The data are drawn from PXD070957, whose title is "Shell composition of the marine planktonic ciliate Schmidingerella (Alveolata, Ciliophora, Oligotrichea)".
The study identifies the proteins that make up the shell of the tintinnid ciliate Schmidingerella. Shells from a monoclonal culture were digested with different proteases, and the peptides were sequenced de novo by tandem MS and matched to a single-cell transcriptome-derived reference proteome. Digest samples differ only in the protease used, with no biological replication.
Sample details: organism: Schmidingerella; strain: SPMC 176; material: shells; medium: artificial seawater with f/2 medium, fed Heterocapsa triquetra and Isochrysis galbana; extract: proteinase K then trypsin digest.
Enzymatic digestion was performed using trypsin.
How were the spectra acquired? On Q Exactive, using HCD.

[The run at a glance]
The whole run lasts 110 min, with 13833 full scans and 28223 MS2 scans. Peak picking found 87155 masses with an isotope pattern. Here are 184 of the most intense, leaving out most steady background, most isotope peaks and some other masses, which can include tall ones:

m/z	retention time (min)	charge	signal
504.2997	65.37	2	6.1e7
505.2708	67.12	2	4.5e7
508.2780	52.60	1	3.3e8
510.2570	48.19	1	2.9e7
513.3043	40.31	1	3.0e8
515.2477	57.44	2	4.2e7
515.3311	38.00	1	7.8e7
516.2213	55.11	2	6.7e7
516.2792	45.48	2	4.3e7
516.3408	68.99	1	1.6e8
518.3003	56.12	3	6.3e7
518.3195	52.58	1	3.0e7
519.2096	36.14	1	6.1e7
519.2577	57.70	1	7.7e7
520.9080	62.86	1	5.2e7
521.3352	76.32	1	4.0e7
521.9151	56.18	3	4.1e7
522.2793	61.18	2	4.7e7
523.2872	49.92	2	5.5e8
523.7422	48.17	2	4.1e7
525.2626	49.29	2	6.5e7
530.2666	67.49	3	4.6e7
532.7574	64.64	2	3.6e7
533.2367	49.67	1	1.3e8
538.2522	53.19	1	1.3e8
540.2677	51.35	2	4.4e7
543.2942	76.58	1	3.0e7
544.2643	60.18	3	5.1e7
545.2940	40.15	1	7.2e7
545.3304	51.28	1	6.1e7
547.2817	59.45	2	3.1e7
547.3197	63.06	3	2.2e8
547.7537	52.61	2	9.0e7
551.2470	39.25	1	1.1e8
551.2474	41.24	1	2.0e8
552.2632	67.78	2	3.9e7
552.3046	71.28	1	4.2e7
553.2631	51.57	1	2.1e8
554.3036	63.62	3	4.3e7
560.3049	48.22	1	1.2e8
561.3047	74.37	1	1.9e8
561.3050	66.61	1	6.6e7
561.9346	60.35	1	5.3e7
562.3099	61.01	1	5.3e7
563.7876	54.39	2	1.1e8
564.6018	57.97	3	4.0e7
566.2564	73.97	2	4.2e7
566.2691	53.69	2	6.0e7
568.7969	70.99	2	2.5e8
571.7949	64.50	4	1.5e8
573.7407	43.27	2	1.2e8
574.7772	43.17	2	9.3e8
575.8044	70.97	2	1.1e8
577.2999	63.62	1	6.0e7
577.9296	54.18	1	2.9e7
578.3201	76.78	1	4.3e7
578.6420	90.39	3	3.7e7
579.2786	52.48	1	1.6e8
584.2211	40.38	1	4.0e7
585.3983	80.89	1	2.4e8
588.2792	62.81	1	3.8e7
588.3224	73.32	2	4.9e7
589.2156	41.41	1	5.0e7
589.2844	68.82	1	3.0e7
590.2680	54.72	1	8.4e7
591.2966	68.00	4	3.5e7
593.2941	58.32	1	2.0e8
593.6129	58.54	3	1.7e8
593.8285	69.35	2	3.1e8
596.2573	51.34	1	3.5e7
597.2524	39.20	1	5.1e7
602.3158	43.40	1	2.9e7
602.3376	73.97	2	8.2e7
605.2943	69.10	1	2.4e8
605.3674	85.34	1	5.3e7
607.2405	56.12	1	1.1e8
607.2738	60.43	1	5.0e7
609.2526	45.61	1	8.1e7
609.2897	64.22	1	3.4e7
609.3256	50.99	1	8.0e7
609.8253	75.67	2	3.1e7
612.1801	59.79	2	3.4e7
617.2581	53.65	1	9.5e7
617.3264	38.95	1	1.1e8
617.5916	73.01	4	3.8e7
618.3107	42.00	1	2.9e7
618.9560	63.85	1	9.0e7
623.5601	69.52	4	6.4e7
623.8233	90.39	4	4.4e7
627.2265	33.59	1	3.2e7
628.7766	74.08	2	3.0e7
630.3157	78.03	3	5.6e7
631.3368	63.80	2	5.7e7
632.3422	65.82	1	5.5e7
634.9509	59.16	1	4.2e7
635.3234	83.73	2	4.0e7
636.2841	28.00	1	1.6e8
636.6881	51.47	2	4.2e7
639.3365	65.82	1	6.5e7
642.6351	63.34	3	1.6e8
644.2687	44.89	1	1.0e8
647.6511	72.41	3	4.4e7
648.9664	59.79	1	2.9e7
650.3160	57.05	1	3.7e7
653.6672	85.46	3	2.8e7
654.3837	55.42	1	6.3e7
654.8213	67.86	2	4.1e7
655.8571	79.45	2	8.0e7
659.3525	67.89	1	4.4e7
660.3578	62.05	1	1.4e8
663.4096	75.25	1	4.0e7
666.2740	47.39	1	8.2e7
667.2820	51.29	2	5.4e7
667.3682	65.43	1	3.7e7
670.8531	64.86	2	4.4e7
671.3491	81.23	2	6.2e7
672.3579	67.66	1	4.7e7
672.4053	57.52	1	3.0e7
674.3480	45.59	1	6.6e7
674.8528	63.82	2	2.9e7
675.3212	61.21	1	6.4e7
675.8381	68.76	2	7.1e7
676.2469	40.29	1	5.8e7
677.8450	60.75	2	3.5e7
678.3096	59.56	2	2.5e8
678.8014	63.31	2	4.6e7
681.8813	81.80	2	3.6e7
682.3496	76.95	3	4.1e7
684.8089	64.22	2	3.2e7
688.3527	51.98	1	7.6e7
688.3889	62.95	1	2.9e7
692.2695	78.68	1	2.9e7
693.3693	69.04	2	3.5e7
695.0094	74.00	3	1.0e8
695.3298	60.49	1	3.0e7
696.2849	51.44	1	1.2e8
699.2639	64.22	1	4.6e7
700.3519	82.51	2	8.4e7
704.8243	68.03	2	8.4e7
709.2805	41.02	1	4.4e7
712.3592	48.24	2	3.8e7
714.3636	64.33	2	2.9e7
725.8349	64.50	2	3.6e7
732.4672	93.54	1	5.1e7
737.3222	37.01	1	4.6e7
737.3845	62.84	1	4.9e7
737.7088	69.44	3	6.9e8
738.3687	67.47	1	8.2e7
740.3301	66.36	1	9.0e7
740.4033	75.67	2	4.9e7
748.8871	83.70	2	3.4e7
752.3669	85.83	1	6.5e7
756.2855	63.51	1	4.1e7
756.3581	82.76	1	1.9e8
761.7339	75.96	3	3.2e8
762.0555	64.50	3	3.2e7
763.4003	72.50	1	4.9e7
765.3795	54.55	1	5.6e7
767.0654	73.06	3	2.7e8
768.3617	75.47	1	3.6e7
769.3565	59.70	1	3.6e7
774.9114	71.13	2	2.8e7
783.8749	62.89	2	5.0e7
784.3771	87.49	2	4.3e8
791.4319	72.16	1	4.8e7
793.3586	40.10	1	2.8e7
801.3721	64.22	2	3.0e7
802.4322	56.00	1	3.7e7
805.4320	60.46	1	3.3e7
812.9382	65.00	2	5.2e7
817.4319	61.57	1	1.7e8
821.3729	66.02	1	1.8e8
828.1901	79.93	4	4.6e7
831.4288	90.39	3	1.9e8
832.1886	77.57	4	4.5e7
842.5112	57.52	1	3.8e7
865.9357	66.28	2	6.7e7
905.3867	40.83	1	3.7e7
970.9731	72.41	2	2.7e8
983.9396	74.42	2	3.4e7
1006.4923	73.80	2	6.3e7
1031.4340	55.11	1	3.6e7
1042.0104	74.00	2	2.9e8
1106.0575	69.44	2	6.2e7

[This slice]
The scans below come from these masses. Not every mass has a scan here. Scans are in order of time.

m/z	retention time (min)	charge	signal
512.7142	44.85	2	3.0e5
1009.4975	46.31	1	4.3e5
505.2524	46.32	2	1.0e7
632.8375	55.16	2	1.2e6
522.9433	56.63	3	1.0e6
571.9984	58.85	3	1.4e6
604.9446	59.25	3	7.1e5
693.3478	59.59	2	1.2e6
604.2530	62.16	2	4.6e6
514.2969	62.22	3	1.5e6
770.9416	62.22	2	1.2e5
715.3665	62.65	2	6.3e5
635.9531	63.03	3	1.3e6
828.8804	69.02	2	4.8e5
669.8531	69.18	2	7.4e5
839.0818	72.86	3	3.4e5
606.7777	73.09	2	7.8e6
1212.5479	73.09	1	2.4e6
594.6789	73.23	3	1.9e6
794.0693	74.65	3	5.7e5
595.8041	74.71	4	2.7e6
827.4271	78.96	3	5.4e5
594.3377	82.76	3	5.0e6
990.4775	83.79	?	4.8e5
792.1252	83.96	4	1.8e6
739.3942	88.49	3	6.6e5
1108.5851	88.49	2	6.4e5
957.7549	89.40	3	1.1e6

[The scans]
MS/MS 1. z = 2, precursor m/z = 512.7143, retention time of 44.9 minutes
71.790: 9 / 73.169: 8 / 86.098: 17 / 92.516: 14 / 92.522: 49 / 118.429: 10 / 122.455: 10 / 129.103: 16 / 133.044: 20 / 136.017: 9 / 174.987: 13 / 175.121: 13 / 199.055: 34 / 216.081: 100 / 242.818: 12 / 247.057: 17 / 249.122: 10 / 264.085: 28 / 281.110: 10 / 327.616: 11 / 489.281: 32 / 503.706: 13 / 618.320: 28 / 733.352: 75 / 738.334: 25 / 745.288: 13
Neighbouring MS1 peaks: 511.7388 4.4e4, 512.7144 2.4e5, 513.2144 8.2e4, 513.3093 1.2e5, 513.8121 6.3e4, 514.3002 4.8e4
Assignment: C(+57.02)MDESNLR
Reliability: 99%
Matched peaks:
| m/z | ion |
|---|---|
| 175.121 | y1 +R |
| 489.281 | y4 +SNL |
| 618.320 | y5 +E |
| 733.352 | y6 +D |
| 133.044 | a1 |
| 264.085 | a2 |
| 503.706 | prec-H2O++ |
| 86.098 | Imm-L/I |

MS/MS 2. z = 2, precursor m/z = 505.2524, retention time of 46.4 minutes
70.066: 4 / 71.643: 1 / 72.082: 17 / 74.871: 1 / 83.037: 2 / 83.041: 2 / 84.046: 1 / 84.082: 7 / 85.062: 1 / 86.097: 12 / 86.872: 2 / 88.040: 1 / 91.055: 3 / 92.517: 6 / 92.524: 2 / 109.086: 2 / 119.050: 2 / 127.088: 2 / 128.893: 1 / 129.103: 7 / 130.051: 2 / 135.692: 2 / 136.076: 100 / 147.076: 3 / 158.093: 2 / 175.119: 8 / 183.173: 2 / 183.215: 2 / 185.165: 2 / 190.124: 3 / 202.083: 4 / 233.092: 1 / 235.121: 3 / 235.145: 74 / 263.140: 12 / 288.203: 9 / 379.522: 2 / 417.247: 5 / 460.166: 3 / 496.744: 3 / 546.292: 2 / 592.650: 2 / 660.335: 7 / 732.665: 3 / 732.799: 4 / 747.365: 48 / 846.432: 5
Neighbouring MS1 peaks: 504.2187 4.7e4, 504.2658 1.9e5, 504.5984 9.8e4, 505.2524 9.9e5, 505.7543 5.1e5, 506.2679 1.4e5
Assignment: YVSNEELR
Reliability: 99%
Matched peaks:
| m/z | ion |
|---|---|
| 175.119 | y1 +R |
| 288.203 | y2 +L |
| 417.247 | y3 +E |
| 546.292 | y4 +E |
| 660.335 | y5 +N |
| 747.365 | y6 +S |
| 846.432 | y7 +V |
| 263.140 | b2 +YV |
| 158.093 | y1-NH3 |
| 235.145 | a2 |
| 496.744 | prec-NH3++ |
| 202.083 | internal SN |
| 460.166 | internal SNEE |
| 72.082 | Imm-V |
| 84.046 | Imm-E-H2O |
| 86.097 | Imm-L/I |
| 136.076 | Imm-Y |

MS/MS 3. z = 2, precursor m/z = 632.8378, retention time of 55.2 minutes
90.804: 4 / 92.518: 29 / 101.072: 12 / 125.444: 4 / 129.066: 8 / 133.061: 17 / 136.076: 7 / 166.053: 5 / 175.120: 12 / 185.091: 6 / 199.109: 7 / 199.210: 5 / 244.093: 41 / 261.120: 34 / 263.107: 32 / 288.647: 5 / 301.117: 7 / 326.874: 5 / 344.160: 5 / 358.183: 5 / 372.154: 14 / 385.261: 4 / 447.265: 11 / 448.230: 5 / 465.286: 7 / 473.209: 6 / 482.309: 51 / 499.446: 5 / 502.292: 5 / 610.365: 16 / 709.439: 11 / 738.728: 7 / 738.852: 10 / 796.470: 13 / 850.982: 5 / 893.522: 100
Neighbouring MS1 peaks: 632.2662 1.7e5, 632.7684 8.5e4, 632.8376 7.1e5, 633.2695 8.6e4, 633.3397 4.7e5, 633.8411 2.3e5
Assignment: AGDQPSVQPPLR
Reliability: 99%
Matched peaks:
| m/z | ion |
|---|---|
| 175.120 | y1 +R |
| 385.261 | y3 +PL |
| 482.309 | y4 +P |
| 610.365 | y5 +Q |
| 709.439 | y6 +V |
| 796.470 | y7 +S |
| 893.522 | y8 +P |
| 447.265 | y8++ |
| 129.066 | b2 +AG |
| 244.093 | b3 +D |
| 372.154 | b4 +Q |
| 465.286 | y4-NH3 |
| 502.292 | y9-H2O++ |
| 101.072 | a2 |
| 344.160 | a4 |
| 185.091 | internal PS |
| 301.117 | internal GDQ |

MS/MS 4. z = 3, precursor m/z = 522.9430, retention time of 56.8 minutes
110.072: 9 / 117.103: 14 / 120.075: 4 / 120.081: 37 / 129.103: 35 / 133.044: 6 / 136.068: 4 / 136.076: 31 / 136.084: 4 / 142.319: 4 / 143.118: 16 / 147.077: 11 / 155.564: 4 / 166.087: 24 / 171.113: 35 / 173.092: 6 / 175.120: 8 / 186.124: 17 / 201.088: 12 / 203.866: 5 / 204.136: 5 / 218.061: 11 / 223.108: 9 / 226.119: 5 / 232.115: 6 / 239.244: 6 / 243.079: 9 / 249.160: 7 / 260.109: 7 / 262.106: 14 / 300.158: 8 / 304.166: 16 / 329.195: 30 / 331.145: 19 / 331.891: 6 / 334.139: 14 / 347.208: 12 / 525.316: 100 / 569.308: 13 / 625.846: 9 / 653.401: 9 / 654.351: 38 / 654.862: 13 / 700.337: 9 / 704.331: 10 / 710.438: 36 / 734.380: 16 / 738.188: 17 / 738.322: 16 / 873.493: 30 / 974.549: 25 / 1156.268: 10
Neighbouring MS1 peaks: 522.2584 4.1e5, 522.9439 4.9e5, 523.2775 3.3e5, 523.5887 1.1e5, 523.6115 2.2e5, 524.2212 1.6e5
Assignment: VC(+57.02)GLYTYGKPVPGR
Reliability: 99%
Matched peaks:
| m/z | ion |
|---|---|
| 175.120 | y1 +R |
| 329.195 | y3 +PG |
| 525.316 | y5 +PV |
| 653.401 | y6 +K |
| 710.438 | y7 +G |
| 873.493 | y8 +Y |
| 974.549 | y9 +T |
| 569.308 | y10++ +Y |
| 625.846 | y11++ +L |
| 654.351 | y12++ +G |
| 734.380 | y13++ +C(+57.02) |
| 260.109 | b2 +VC(+57.02) |
| 347.208 | y7-NH3++ |
| 232.115 | a2 |
| 143.118 | internal GL-CO |
| 171.113 | internal GL |
| 186.124 | internal GK |
| 218.061 | internal C(+57.02)G |
| 331.145 | internal C(+57.02)GL |
| 133.044 | Imm-C(cam) |
| 136.076 | Imm-Y |

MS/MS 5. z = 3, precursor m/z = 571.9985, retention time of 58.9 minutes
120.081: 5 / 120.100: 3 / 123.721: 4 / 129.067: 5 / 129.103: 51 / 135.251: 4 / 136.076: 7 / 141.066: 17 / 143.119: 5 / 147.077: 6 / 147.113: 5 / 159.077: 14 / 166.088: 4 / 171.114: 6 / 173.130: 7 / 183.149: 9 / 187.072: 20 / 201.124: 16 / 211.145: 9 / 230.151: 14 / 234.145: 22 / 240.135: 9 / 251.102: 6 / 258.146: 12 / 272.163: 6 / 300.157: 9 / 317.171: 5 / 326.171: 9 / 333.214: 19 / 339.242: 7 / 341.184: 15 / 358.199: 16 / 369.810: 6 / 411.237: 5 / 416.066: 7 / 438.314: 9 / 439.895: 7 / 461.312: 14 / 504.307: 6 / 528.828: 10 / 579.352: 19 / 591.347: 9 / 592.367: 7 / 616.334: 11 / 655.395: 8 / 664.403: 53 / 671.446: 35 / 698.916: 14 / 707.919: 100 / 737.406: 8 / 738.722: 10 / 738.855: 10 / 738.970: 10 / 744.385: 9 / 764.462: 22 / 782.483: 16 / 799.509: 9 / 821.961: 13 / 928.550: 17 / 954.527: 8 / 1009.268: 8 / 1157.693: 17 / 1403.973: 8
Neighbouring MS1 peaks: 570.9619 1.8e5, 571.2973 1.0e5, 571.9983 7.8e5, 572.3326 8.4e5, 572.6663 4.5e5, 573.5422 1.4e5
Assignment: ADLSGITKEQPLKVSK
Reliability: 99%
Matched peaks:
| m/z | ion |
|---|---|
| 147.113 | y1 +K |
| 234.145 | y2 +S |
| 333.214 | y3 +V |
| 461.312 | y4 +K |
| 671.446 | y6 +PL |
| 799.509 | y7 +Q |
| 928.550 | y8 +E |
| 528.828 | y9++ +K |
| 1157.693 | y10 +T |
| 579.352 | y10++ |
| 664.403 | y12++ +GI |
| 707.919 | y13++ +S |
| 764.462 | y14++ +L |
| 187.072 | b2 +AD |
| 300.157 | b3 +L |
| 129.103 | y1-H2O |
| 782.483 | y7-NH3 |
| 655.395 | y12-H2O++ |
| 698.916 | y13-H2O++ |
| 159.077 | a2 |
| 272.163 | a3 |
| 143.119 | internal GI-CO |
| 171.114 | internal GI |
| 173.130 | internal LS-CO |
| 183.149 | internal PL-CO |
| 201.124 | internal LS |
| 211.145 | internal PL |
| 230.151 | internal TK |
| 240.135 | internal KE-H2O |
| 258.146 | internal KE |
| 339.242 | internal PLK |

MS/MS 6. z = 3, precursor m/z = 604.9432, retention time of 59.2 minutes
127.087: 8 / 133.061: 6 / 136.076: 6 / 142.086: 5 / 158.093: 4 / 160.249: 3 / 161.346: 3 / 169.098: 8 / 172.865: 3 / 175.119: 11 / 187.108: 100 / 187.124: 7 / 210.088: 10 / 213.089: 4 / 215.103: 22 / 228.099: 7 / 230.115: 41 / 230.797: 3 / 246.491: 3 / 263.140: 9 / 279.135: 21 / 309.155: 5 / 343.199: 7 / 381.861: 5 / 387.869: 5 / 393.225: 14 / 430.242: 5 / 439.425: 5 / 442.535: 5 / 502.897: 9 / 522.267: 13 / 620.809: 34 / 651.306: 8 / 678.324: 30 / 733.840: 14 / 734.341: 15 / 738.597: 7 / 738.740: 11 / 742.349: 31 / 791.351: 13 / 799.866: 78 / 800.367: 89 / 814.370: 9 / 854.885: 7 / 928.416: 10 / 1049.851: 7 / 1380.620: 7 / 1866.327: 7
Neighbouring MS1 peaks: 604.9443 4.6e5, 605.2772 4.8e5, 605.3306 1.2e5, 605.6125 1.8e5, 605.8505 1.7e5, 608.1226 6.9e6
Assignment: DVDQDGRVNYEEFAR
Reliability: 99%
Matched peaks:
| m/z | ion |
|---|---|
| 175.119 | y1 +R |
| 393.225 | y3 +FA |
| 522.267 | y4 +E |
| 651.306 | y5 +E |
| 814.370 | y6 +Y |
| 928.416 | y7 +N |
| 620.809 | y10++ +GRV |
| 678.324 | y11++ +D |
| 742.349 | y12++ +Q |
| 799.866 | y13++ +D |
| 215.103 | b2 +DV |
| 158.093 | y1-NH3 |
| 733.840 | y12-NH3++ |
| 791.351 | y13-NH3++ |
| 187.108 | a2 |
| 136.076 | Imm-Y |
| 734.341 | y12-NH3++ M+1 |
| 800.367 | y13++ M+1 |

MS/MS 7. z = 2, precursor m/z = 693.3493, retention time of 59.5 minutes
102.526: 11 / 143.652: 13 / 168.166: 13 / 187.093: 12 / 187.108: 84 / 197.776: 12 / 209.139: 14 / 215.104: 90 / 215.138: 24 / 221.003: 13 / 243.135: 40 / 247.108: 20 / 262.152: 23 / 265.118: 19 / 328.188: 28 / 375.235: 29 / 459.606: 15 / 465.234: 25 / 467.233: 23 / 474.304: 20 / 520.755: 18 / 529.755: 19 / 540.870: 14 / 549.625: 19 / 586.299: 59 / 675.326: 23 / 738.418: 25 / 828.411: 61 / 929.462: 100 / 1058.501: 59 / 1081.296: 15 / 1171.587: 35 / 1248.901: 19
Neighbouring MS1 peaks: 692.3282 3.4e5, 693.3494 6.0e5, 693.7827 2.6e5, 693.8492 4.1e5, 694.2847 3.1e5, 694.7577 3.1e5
Assignment: DVLETGC(+57.02)HVLSR
Reliability: 99%
Matched peaks:
| m/z | ion |
|---|---|
| 262.152 | y2 +SR |
| 375.235 | y3 +L |
| 474.304 | y4 +V |
| 828.411 | y7 +GC(+57.02)H |
| 929.462 | y8 +T |
| 465.234 | y8++ |
| 1058.501 | y9 +E |
| 529.755 | y9++ |
| 1171.587 | y10 +L |
| 586.299 | y10++ |
| 215.104 | b2 +DV |
| 328.188 | b3 +L |
| 520.755 | y9-H2O++ |
| 187.108 | a2 |
| 215.138 | internal LE-CO |
| 243.135 | internal LE |

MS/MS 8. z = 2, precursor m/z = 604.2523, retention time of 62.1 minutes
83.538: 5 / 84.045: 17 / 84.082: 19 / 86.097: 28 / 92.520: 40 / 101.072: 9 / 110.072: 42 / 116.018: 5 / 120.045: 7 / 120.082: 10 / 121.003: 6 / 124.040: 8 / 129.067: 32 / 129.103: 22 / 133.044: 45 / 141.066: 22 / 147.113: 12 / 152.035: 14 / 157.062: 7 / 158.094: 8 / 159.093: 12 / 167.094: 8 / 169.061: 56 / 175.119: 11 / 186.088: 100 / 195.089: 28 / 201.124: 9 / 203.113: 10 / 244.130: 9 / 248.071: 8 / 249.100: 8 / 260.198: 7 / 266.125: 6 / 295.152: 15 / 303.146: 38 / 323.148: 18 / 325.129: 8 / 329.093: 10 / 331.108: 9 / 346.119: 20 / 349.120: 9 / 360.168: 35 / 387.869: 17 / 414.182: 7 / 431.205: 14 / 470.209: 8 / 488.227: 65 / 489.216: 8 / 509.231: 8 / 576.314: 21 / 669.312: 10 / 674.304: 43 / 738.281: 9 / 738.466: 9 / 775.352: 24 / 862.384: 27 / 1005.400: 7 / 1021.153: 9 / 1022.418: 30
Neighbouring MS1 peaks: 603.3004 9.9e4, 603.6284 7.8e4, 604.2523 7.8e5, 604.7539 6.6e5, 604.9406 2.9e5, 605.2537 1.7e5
Assignment: GQC(+57.02)STWGAGHF
Reliability: 99%
Matched peaks:
| m/z | ion |
|---|---|
| 303.146 | y2 +HF |
| 360.168 | y3 +G |
| 431.205 | y4 +A |
| 488.227 | y5 +G |
| 674.304 | y6 +W |
| 775.352 | y7 +T |
| 862.384 | y8 +S |
| 1022.418 | y9 +C(+57.02) |
| 186.088 | b2 +GQ |
| 346.119 | b3 +C(+57.02) |
| 169.061 | b2-NH3 |
| 329.093 | b3-NH3 |
| 158.094 | a2 |
| 129.067 | internal GA |
| 167.094 | internal GH-CO |
| 195.089 | internal GH |
| 248.071 | internal C(+57.02)S |
| 266.125 | internal AGH |
| 323.148 | internal GAGH |
| 331.108 | internal C(+57.02)ST-H2O |
| 349.120 | internal C(+57.02)ST |
| 84.045 | Imm-Q-NH3 |
| 101.072 | Imm-Q |
| 110.072 | Imm-H |
| 120.082 | Imm-F |
| 133.044 | Imm-C(cam) |
| 159.093 | Imm-W |

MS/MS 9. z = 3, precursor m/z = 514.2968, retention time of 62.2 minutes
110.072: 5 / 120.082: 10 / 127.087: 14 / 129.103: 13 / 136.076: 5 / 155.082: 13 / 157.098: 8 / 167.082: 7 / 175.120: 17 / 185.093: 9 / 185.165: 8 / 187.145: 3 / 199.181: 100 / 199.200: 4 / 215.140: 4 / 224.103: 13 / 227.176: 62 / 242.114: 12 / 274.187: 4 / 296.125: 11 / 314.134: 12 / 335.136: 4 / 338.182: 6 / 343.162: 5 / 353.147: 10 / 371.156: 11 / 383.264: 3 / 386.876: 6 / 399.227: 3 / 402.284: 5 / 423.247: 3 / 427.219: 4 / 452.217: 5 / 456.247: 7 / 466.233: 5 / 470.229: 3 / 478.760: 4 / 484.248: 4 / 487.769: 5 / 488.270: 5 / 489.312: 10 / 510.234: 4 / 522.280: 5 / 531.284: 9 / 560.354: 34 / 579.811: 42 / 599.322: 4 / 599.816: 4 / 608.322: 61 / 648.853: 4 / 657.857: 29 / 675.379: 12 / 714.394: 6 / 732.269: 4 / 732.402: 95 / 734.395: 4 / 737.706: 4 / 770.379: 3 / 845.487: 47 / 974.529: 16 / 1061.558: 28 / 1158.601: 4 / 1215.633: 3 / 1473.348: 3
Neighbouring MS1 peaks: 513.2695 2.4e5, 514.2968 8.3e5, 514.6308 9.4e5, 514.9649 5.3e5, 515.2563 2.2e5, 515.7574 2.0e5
Assignment: ILVGPSEIGDASKVR
Reliability: 99%
Matched peaks:
| m/z | ion |
|---|---|
| 175.120 | y1 +R |
| 274.187 | y2 +V |
| 402.284 | y3 +K |
| 489.312 | y4 +S |
| 560.354 | y5 +A |
| 675.379 | y6 +D |
| 732.402 | y7 +G |
| 845.487 | y8 +I |
| 423.247 | y8++ |
| 974.529 | y9 +E |
| 487.769 | y9++ |
| 1061.558 | y10 +S |
| 531.284 | y10++ |
| 579.811 | y11++ +P |
| 1215.633 | y12 +G |
| 608.322 | y12++ |
| 657.857 | y13++ +V |
| 714.394 | y14++ +L |
| 227.176 | b2 +IL |
| 383.264 | b4 +VG |
| 478.760 | y9-H2O++ |
| 522.280 | y10-H2O++ |
| 599.322 | y12-H2O++ |
| 648.853 | y13-H2O++ |
| 199.181 | a2 |
| 127.087 | internal GP-CO |
| 129.103 | internal VG-CO |
| 155.082 | internal GP |
| 157.098 | internal VG |
| 167.082 | internal PS-H2O |
| 185.093 | internal PS |
| 224.103 | internal GPS-H2O |
| 242.114 | internal GPS |
| 296.125 | internal PSE-H2O |
| 314.134 | internal PSE |
| 371.156 | internal GPSE |
| 427.219 | internal PSEI |
| 488.270 | y9++ M+1 |

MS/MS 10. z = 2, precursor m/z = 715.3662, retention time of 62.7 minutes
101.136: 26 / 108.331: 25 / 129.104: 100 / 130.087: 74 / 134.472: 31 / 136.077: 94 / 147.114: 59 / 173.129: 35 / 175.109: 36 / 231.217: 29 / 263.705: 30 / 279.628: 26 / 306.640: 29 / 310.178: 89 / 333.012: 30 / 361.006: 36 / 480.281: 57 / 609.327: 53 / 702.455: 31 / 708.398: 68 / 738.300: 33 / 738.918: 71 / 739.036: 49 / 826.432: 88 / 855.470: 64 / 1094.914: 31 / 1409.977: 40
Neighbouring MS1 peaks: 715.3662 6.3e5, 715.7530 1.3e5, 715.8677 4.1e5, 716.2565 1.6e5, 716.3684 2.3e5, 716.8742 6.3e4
Assignment: TTEDKFVEGLYK
Reliability: 99%
Matched peaks:
| m/z | ion |
|---|---|
| 147.114 | y1 +K |
| 310.178 | y2 +Y |
| 480.281 | y4 +GL |
| 609.327 | y5 +E |
| 708.398 | y6 +V |
| 855.470 | y7 +F |
| 129.104 | y1-H2O |
| 130.087 | y1-NH3 |
| 175.109 | a2 |
| 136.077 | Imm-Y |

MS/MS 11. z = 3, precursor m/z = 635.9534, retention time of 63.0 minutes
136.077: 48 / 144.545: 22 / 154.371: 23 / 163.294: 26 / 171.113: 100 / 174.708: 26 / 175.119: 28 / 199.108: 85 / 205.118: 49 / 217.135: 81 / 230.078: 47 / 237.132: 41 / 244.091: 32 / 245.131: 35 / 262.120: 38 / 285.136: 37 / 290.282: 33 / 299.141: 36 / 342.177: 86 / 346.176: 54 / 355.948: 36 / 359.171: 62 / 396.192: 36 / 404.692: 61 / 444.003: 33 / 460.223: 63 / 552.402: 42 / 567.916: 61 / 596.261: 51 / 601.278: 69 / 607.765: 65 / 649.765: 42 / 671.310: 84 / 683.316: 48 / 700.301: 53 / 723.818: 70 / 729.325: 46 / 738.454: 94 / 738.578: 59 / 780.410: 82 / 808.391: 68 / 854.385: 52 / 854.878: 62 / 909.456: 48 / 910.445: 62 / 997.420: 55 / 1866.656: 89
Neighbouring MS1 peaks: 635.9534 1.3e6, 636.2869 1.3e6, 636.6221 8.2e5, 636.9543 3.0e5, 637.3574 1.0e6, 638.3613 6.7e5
Assignment: TPFNPNHTYESEFHVS
Reliability: 99%
Matched peaks:
| m/z | ion |
|---|---|
| 205.118 | y2 +VS |
| 342.177 | y3 +H |
| 245.131 | y4++ +F |
| 997.420 | y8 |
| 723.818 | y12++ |
| 854.385 | y14++ +FN |
| 199.108 | b2 +TP |
| 346.176 | b3 +F |
| 460.223 | b4 +N |
| 671.310 | b6 +PN |
| 404.692 | b7++ +H |
| 601.278 | b10++ +TYE |
| 700.301 | b12-H2O++ |
| 171.113 | a2 |
| 359.171 | internal PFN |
| 136.077 | Imm-Y |

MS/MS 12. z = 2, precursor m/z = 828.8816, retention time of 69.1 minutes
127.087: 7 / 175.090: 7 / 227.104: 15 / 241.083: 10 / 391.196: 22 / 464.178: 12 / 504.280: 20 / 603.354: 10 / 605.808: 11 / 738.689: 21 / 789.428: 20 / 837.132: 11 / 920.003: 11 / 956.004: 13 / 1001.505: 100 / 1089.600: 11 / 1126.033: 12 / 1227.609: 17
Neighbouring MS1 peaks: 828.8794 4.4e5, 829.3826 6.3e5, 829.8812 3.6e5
Assignment: EENGPEPDWVLSER
Reliability: 90%
Matched peaks:
| m/z | ion |
|---|---|
| 391.196 | y3 +SER |
| 504.280 | y4 +L |
| 603.354 | y5 +V |
| 789.428 | y6 +W |
| 1001.505 | y8 +PD |
| 1227.609 | y10 +PE |
| 241.083 | b2-H2O |
| 227.104 | internal PE |

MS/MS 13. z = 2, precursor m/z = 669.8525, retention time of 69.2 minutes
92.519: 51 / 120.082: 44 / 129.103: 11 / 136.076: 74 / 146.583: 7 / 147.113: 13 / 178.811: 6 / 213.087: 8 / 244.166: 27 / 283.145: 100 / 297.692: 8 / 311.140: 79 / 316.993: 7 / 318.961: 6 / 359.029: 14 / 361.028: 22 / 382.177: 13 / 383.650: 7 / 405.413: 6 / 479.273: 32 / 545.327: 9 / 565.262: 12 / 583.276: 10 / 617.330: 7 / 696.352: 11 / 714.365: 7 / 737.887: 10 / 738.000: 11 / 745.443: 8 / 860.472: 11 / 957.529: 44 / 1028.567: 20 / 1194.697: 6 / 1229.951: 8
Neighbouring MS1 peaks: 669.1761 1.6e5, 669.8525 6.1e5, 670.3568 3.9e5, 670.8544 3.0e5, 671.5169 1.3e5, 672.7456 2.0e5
Assignment: YFAPDSLSTIPK
Reliability: 99%
Matched peaks:
| m/z | ion |
|---|---|
| 147.113 | y1 +K |
| 244.166 | y2 +P |
| 545.327 | y5 +STI |
| 745.443 | y7 +SL |
| 860.472 | y8 +D |
| 957.529 | y9 +P |
| 479.273 | y9++ |
| 1028.567 | y10 +A |
| 311.140 | b2 +YF |
| 382.177 | b3 +A |
| 129.103 | y1-H2O |
| 283.145 | a2 |
| 213.087 | internal PD |
| 120.082 | Imm-F |
| 136.076 | Imm-Y |

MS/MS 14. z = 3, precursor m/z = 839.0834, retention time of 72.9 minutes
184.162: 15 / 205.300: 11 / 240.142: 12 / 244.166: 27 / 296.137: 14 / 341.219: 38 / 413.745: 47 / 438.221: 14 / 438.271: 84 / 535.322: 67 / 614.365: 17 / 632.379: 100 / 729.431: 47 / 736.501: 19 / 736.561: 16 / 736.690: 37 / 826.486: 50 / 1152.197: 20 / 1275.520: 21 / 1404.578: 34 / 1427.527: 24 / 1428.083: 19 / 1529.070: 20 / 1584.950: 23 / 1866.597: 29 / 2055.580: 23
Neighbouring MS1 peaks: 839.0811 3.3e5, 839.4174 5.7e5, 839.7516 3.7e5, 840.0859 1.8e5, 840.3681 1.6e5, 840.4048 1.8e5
Assignment: LGVDLGSMDEEEEIATPPPPPPPK
Reliability: 90%
Matched peaks:
| m/z | ion |
|---|---|
| 244.166 | y2 +PK |
| 341.219 | y3 +P |
| 438.271 | y4 +P |
| 535.322 | y5 +P |
| 632.379 | y6 +P |
| 729.431 | y7 +P |
| 826.486 | y8 +P |
| 413.745 | y8++ |
| 1404.578 | b13 |

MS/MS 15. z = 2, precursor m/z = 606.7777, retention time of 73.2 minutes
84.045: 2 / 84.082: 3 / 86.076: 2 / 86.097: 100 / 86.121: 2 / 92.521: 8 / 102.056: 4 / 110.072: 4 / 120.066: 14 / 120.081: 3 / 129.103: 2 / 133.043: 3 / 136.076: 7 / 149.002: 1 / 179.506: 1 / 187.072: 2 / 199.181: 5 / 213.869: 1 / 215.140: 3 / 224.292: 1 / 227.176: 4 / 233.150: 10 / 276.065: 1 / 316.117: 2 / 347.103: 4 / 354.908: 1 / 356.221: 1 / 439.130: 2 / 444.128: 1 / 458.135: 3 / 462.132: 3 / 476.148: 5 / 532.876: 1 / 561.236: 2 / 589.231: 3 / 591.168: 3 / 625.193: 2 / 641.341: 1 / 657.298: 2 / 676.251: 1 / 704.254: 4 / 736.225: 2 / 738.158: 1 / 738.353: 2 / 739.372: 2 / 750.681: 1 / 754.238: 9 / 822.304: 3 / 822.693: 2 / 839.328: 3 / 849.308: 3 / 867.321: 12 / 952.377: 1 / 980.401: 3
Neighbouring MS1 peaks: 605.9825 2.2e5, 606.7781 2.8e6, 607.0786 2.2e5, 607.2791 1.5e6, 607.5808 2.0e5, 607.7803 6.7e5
Assignment: YDC(+57.02)GEEILIT
Reliability: 99%
Matched peaks:
| m/z | ion |
|---|---|
| 120.066 | y1 +T |
| 233.150 | y2 +I |
| 439.130 | b3 +YDC(+57.02) |
| 625.193 | b5 +GE |
| 754.238 | b6 +E |
| 867.321 | b7 +I |
| 980.401 | b8 +L |
| 102.056 | y1-H2O |
| 215.140 | y2-H2O |
| 736.225 | b6-H2O |
| 849.308 | b7-H2O |
| 839.328 | a7 |
| 187.072 | internal GE |
| 199.181 | internal IL-CO |
| 227.176 | internal IL |
| 276.065 | internal DC(+57.02) |
| 316.117 | internal GEE |
| 347.103 | internal C(+57.02)GE |
| 356.221 | internal EIL |
| 462.132 | internal DC(+57.02)GE |
| 476.148 | internal C(+57.02)GEE |
| 84.045 | Imm-E-H2O |
| 86.097 | Imm-L/I |
| 133.043 | Imm-C(cam) |
| 136.076 | Imm-Y |

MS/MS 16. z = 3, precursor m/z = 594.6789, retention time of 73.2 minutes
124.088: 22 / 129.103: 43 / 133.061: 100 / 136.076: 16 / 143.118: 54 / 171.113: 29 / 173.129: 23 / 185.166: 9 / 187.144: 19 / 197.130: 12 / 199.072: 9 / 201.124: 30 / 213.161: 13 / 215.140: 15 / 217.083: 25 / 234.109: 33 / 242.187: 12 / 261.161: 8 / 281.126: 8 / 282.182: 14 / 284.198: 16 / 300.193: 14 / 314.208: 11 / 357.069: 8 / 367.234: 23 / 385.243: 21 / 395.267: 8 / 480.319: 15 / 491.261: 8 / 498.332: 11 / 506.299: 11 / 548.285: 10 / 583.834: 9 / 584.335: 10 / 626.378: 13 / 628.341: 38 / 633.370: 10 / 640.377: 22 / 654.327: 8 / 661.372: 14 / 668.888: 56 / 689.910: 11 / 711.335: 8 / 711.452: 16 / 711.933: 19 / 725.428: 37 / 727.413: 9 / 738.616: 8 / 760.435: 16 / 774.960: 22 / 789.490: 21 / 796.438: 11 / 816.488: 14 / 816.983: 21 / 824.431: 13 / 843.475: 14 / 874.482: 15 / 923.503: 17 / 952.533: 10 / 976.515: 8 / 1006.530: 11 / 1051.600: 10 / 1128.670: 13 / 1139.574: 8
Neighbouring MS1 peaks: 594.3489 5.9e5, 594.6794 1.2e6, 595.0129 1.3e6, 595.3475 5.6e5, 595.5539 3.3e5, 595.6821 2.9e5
Assignment: GILTLKYPIEHGIITN
Reliability: 98%
Matched peaks:
| m/z | ion |
|---|---|
| 133.061 | y1 +N |
| 234.109 | y2 +T |
| 171.113 | b2 +GI |
| 284.198 | b3 +L |
| 385.243 | b4 +T |
| 498.332 | b5 +L |
| 789.490 | b7 +KY |
| 1128.670 | b10 +PIE |
| 633.370 | b11++ +H |
| 774.960 | b14++ +GII |
| 217.083 | y2-NH3 |
| 976.515 | y9-NH3 |
| 1139.574 | y10-NH3 |
| 367.234 | b4-H2O |
| 480.319 | b5-H2O |
| 816.488 | b15-H2O++ |
| 816.983 | b15-NH3++ |
| 143.118 | a2 |
| 506.299 | internal TLKY |
| 136.076 | Imm-Y |

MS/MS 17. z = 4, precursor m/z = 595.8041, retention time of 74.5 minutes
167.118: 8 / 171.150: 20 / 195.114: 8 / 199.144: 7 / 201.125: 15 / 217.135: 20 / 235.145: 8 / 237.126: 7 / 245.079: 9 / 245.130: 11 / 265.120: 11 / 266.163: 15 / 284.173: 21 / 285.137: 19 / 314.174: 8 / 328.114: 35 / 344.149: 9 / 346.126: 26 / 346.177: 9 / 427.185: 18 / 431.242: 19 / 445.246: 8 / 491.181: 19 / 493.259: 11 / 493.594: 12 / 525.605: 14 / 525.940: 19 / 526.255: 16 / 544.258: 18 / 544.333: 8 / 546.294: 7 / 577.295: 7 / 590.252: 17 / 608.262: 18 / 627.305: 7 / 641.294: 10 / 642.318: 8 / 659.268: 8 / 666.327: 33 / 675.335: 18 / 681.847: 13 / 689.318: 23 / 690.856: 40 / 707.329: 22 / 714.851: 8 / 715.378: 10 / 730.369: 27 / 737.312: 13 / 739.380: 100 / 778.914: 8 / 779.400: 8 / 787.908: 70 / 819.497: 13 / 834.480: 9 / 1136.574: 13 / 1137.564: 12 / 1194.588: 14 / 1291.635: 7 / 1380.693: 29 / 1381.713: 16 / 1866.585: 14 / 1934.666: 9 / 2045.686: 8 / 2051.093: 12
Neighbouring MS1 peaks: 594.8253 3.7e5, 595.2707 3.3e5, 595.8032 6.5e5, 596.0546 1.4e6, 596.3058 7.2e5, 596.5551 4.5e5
Assignment: VVDETYVPPPFSDDKFIFHK
Reliability: 99%
Matched peaks:
| m/z | ion |
|---|---|
| 284.173 | y2 +HK |
| 431.242 | y3 +F |
| 544.333 | y4 +I |
| 819.497 | y6 +KF |
| 1136.574 | y9 +SDD |
| 642.318 | y10++ +F |
| 1380.693 | y11 +P |
| 690.856 | y11++ |
| 739.380 | y12++ +P |
| 493.259 | y12+++ |
| 787.908 | y13++ +P |
| 525.605 | y13+++ |
| 199.144 | b2 +VV |
| 314.174 | b3 +D |
| 544.258 | b5 +ET |
| 707.329 | b6 +Y |
| 266.163 | y2-H2O |
| 681.847 | y11-H2O++ |
| 730.369 | y12-H2O++ |
| 779.400 | y13-NH3++ |
| 526.255 | b5-H2O |
| 689.318 | b6-H2O |
| 171.150 | a2 |
| 167.118 | internal PP-CO |
| 195.114 | internal PP |
| 217.135 | internal PF-CO |
| 237.126 | internal TY-CO |
| 245.079 | internal DE |
| 245.130 | internal PF |
| 265.120 | internal TY |
| 285.137 | internal FH |
| 328.114 | internal DET-H2O |
| 344.149 | internal VDE |
| 346.126 | internal DET |
| 641.294 | internal PPPFSD |
| 659.268 | internal PPFSDD |
| 493.594 | y12+++ M+1 |
| 525.940 | y13+++ M+1 |

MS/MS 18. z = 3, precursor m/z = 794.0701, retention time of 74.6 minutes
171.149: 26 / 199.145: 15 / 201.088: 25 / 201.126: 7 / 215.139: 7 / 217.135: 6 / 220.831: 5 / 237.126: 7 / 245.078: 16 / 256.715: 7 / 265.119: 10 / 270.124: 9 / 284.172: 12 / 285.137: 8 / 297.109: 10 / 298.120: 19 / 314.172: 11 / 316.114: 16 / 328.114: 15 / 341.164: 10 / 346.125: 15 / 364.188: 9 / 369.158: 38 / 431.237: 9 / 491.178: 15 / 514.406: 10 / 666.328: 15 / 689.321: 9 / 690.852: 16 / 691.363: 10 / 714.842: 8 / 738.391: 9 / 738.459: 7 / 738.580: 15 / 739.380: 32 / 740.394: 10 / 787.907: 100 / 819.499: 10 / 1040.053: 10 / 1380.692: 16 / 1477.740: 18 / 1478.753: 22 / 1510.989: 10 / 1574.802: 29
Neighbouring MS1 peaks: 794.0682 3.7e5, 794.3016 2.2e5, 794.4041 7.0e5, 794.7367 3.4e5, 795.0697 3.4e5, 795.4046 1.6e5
Same neutral mass as scan 17, in a different charge state and at about the same time. Shared peaks include that scan's b3, y2, y3, y6, y11, y11++, y12++ and y13++.
Assignment: VVDETYVPPPFSDDKFIFHK
Reliability: 90%
Matched peaks:
| m/z | ion |
|---|---|
| 284.172 | y2 +HK |
| 431.237 | y3 +F |
| 819.499 | y6 +KFI |
| 1380.692 | y11 |
| 690.852 | y11++ |
| 1477.740 | y12 +P |
| 739.380 | y12++ |
| 1574.802 | y13 +P |
| 787.907 | y13++ |
| 199.145 | b2 +VV |
| 314.172 | b3 +D |
| 689.321 | b6-H2O |
| 171.149 | a2 |
| 237.126 | internal TY-CO |
| 245.078 | internal DE |
| 265.119 | internal TY |
| 285.137 | internal FH |
| 328.114 | internal DET-H2O |
| 346.125 | internal DET |
| 364.188 | internal TYV |
| 1478.753 | y12 M+1 |

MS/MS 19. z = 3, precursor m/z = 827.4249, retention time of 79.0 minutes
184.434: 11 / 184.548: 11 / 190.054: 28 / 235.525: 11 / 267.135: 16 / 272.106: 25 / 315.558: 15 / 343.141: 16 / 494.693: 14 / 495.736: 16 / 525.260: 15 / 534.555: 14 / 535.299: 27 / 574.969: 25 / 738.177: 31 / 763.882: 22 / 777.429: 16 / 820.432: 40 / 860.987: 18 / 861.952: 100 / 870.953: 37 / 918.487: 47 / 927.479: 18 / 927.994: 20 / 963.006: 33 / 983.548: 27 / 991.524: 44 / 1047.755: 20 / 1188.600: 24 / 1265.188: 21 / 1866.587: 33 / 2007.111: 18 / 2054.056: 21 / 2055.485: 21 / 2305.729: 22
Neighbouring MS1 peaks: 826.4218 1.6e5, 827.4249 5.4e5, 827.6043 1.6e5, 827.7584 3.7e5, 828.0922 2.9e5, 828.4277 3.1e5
Assignment: LGQHVPTLHPTSEELTIAGMTFT
Reliability: 90%
Matched peaks:
| m/z | ion |
|---|---|
| 267.135 | y2 +FT |
| 535.299 | b5 |
| 983.548 | b9 |
| 763.882 | b14++ |
| 820.432 | b15++ +L |
| 870.953 | b16++ +T |
| 927.479 | b17++ +I |
| 963.006 | b18++ +A |
| 991.524 | b19++ +G |
| 861.952 | b16-H2O++ |
| 918.487 | b17-H2O++ |

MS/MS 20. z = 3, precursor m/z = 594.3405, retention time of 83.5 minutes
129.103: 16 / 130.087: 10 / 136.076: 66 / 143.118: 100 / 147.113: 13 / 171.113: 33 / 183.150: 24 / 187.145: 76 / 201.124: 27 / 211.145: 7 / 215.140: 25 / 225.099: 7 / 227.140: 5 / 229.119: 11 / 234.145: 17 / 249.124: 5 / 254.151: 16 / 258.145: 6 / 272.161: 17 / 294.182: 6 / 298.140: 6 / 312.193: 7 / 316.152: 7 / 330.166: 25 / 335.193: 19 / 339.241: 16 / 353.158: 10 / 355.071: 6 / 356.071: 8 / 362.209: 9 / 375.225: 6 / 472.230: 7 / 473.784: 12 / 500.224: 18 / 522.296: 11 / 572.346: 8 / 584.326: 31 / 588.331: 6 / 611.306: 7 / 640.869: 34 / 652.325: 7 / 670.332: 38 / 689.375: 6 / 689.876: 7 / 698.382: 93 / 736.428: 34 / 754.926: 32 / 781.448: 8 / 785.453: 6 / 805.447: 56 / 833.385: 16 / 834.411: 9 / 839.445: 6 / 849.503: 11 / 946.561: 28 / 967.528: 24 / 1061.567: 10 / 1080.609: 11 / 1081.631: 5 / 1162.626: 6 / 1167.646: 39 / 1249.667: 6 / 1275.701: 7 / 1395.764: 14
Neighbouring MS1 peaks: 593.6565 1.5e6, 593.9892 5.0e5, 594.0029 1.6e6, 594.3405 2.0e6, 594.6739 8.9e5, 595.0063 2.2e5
Assignment: TVALLDSAEKLHVIDR as its M+1 isotope
Reliability: 60%
Matched peaks:
| m/z | ion |
|---|---|
| 1080.609 | y9 |
| 1167.646 | y10 +S |
| 584.326 | y10++ |
| 1395.764 | y12 +LD |
| 698.382 | y12++ |
| 754.926 | y13++ +L |
| 201.124 | b2 +TV |
| 272.161 | b3 +A |
| 689.375 | y12-H2O++ |
| 689.876 | y12-NH3++ |
| 254.151 | b3-H2O |
| 588.331 | prec-NH3+++ |
| 298.140 | internal LDS-H2O |
| 316.152 | internal LDS |

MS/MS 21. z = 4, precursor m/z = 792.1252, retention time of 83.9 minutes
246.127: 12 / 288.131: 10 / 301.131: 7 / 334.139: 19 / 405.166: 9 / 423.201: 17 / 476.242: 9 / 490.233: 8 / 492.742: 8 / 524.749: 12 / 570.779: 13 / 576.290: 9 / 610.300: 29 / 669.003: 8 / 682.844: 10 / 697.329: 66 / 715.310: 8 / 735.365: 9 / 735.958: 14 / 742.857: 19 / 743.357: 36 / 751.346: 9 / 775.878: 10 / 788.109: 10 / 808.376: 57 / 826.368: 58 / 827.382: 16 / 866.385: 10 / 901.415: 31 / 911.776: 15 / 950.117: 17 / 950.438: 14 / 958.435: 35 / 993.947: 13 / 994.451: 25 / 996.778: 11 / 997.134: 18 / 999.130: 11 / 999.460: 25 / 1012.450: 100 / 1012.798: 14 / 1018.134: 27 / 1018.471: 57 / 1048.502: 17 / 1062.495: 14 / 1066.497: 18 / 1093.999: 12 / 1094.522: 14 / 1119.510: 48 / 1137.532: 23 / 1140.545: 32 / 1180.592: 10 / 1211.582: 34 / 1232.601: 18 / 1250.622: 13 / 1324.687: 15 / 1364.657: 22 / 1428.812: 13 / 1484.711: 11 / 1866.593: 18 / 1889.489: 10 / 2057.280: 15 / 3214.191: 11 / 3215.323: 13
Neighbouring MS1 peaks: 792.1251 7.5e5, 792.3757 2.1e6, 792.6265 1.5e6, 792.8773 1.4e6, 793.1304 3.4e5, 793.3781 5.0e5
Assignment: LGM(+15.99)DGYRGISLANWMC(+57.02)LAKWESGYNTR
Reliability: 99%
Matched peaks:
| m/z | ion |
|---|---|
| 610.300 | y5 |
| 697.329 | y6 +S |
| 826.368 | y7 +E |
| 1012.450 | y8 +W |
| 1140.545 | y9 +K |
| 570.779 | y9++ |
| 1211.582 | y10 +A |
| 1324.687 | y11 +L |
| 1484.711 | y12 +C(+57.02) |
| 742.857 | y12++ |
| 808.376 | y13++ +M |
| 901.415 | y14++ +W |
| 958.435 | y15++ +N |
| 993.947 | y16++ +A |
| 1093.999 | y18++ +SL |
| 911.776 | y23+++ |
| 950.117 | y24+++ +D |
| 999.130 | y25+++ +M(+15.99) |
| 1018.134 | y26+++ +G |
| 866.385 | b8 |
| 490.233 | b9++ +I |
| 1066.497 | b10 +S |
| 1250.622 | b12 +LA |
| 1364.657 | b13 +N |
| 682.844 | b13++ |
| 775.878 | b14++ +W |
| 994.451 | y8-H2O |
| 1048.502 | b10-H2O |
| 524.749 | b10-H2O++ |
| 1232.601 | b12-H2O |
| 301.131 | internal NW |
| 405.166 | internal MC(+57.02)L |
| 999.460 | y25+++ M+1 |
| 1018.471 | y26+++ M+1 |

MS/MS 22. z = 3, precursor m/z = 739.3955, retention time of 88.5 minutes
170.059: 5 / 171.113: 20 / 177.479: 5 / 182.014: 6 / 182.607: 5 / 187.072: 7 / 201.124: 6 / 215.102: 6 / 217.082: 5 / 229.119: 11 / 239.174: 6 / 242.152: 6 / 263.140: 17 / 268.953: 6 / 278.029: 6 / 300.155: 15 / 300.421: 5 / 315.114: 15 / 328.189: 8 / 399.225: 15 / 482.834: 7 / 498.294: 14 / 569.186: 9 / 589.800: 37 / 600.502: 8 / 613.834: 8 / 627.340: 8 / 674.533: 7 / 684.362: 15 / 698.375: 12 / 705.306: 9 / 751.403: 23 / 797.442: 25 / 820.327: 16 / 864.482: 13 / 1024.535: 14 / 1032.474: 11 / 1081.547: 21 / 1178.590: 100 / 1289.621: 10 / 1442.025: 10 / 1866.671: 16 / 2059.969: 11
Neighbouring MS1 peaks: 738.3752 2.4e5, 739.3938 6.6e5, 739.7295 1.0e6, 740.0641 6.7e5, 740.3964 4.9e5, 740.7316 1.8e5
Assignment: AVVDLIDAIQPGC(+57.02)INYDLVK
Reliability: 90%
Matched peaks:
| m/z | ion |
|---|---|
| 751.403 | y6 |
| 864.482 | y7 +I |
| 1081.547 | y9 +GC(+57.02) |
| 1178.590 | y10 +P |
| 589.800 | y10++ |
| 171.113 | b2 +AV |
| 498.294 | b5 +VDL |
| 797.442 | b8 +IDA |
| 1289.621 | y11-NH3 |
| 187.072 | internal DA |
| 201.124 | internal DL-CO |
| 215.102 | internal VD |
| 229.119 | internal DL |
| 242.152 | internal IQ |
| 300.155 | internal IDA |
| 315.114 | internal PGC(+57.02) |
| 328.189 | internal VDL |
| 705.306 | internal PGC(+57.02)INY |

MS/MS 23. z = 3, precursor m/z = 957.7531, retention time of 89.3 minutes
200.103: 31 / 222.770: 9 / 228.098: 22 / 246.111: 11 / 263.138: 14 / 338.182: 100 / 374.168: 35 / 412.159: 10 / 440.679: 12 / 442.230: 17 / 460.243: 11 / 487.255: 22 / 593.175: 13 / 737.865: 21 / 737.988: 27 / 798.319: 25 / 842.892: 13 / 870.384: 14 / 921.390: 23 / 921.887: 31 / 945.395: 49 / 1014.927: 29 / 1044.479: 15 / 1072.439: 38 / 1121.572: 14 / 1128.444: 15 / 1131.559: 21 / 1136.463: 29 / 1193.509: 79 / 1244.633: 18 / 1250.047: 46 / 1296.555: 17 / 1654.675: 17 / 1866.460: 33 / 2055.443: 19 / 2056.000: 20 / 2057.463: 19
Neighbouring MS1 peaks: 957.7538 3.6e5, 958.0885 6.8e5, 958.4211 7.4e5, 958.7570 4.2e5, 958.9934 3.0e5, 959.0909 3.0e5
Assignment: SSAQLLEDWGMEDIDHVFSEEDYR
Reliability: 90%
Matched peaks:
| m/z | ion |
|---|---|
| 338.182 | y2 +YR |
| 798.319 | y6 |
| 945.395 | y7 +F |
| 1044.479 | y8 +V |
| 1296.555 | y10 +DH |
| 921.390 | y15++ |
| 1136.463 | y18++ +EDW |
| 246.111 | b3 +SSA |
| 374.168 | b4 +Q |
| 487.255 | b5 +L |
| 228.098 | b3-H2O |
| 921.887 | y15++ M+1 |

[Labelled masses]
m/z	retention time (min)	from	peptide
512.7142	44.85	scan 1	C(+57.02)MDESNLR
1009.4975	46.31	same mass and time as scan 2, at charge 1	YVSNEELR
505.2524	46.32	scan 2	YVSNEELR
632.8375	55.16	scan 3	AGDQPSVQPPLR
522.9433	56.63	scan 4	VC(+57.02)GLYTYGKPVPGR
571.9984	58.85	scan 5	ADLSGITKEQPLKVSK
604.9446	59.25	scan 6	DVDQDGRVNYEEFAR
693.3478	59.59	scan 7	DVLETGC(+57.02)HVLSR
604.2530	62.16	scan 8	GQC(+57.02)STWGAGHF
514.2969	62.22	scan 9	ILVGPSEIGDASKVR
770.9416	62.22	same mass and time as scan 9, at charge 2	ILVGPSEIGDASKVR
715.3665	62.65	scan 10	TTEDKFVEGLYK
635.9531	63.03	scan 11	TPFNPNHTYESEFHVS
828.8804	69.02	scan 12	EENGPEPDWVLSER
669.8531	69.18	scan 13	YFAPDSLSTIPK
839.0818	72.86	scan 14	LGVDLGSMDEEEEIATPPPPPPPK
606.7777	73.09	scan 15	YDC(+57.02)GEEILIT
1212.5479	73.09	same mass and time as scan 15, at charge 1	YDC(+57.02)GEEILIT
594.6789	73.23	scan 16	GILTLKYPIEHGIITN
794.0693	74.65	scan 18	VVDETYVPPPFSDDKFIFHK
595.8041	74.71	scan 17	VVDETYVPPPFSDDKFIFHK
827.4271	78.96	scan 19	LGQHVPTLHPTSEELTIAGMTFT
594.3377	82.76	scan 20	TVALLDSAEKLHVIDR as its M+1 isotope (uncertain)
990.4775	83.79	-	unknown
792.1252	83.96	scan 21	LGM(+15.99)DGYRGISLANWMC(+57.02)LAKWESGYNTR
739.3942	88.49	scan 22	AVVDLIDAIQPGC(+57.02)INYDLVK
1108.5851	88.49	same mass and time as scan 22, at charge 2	AVVDLIDAIQPGC(+57.02)INYDLVK
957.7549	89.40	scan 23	SSAQLLEDWGMEDIDHVFSEEDYR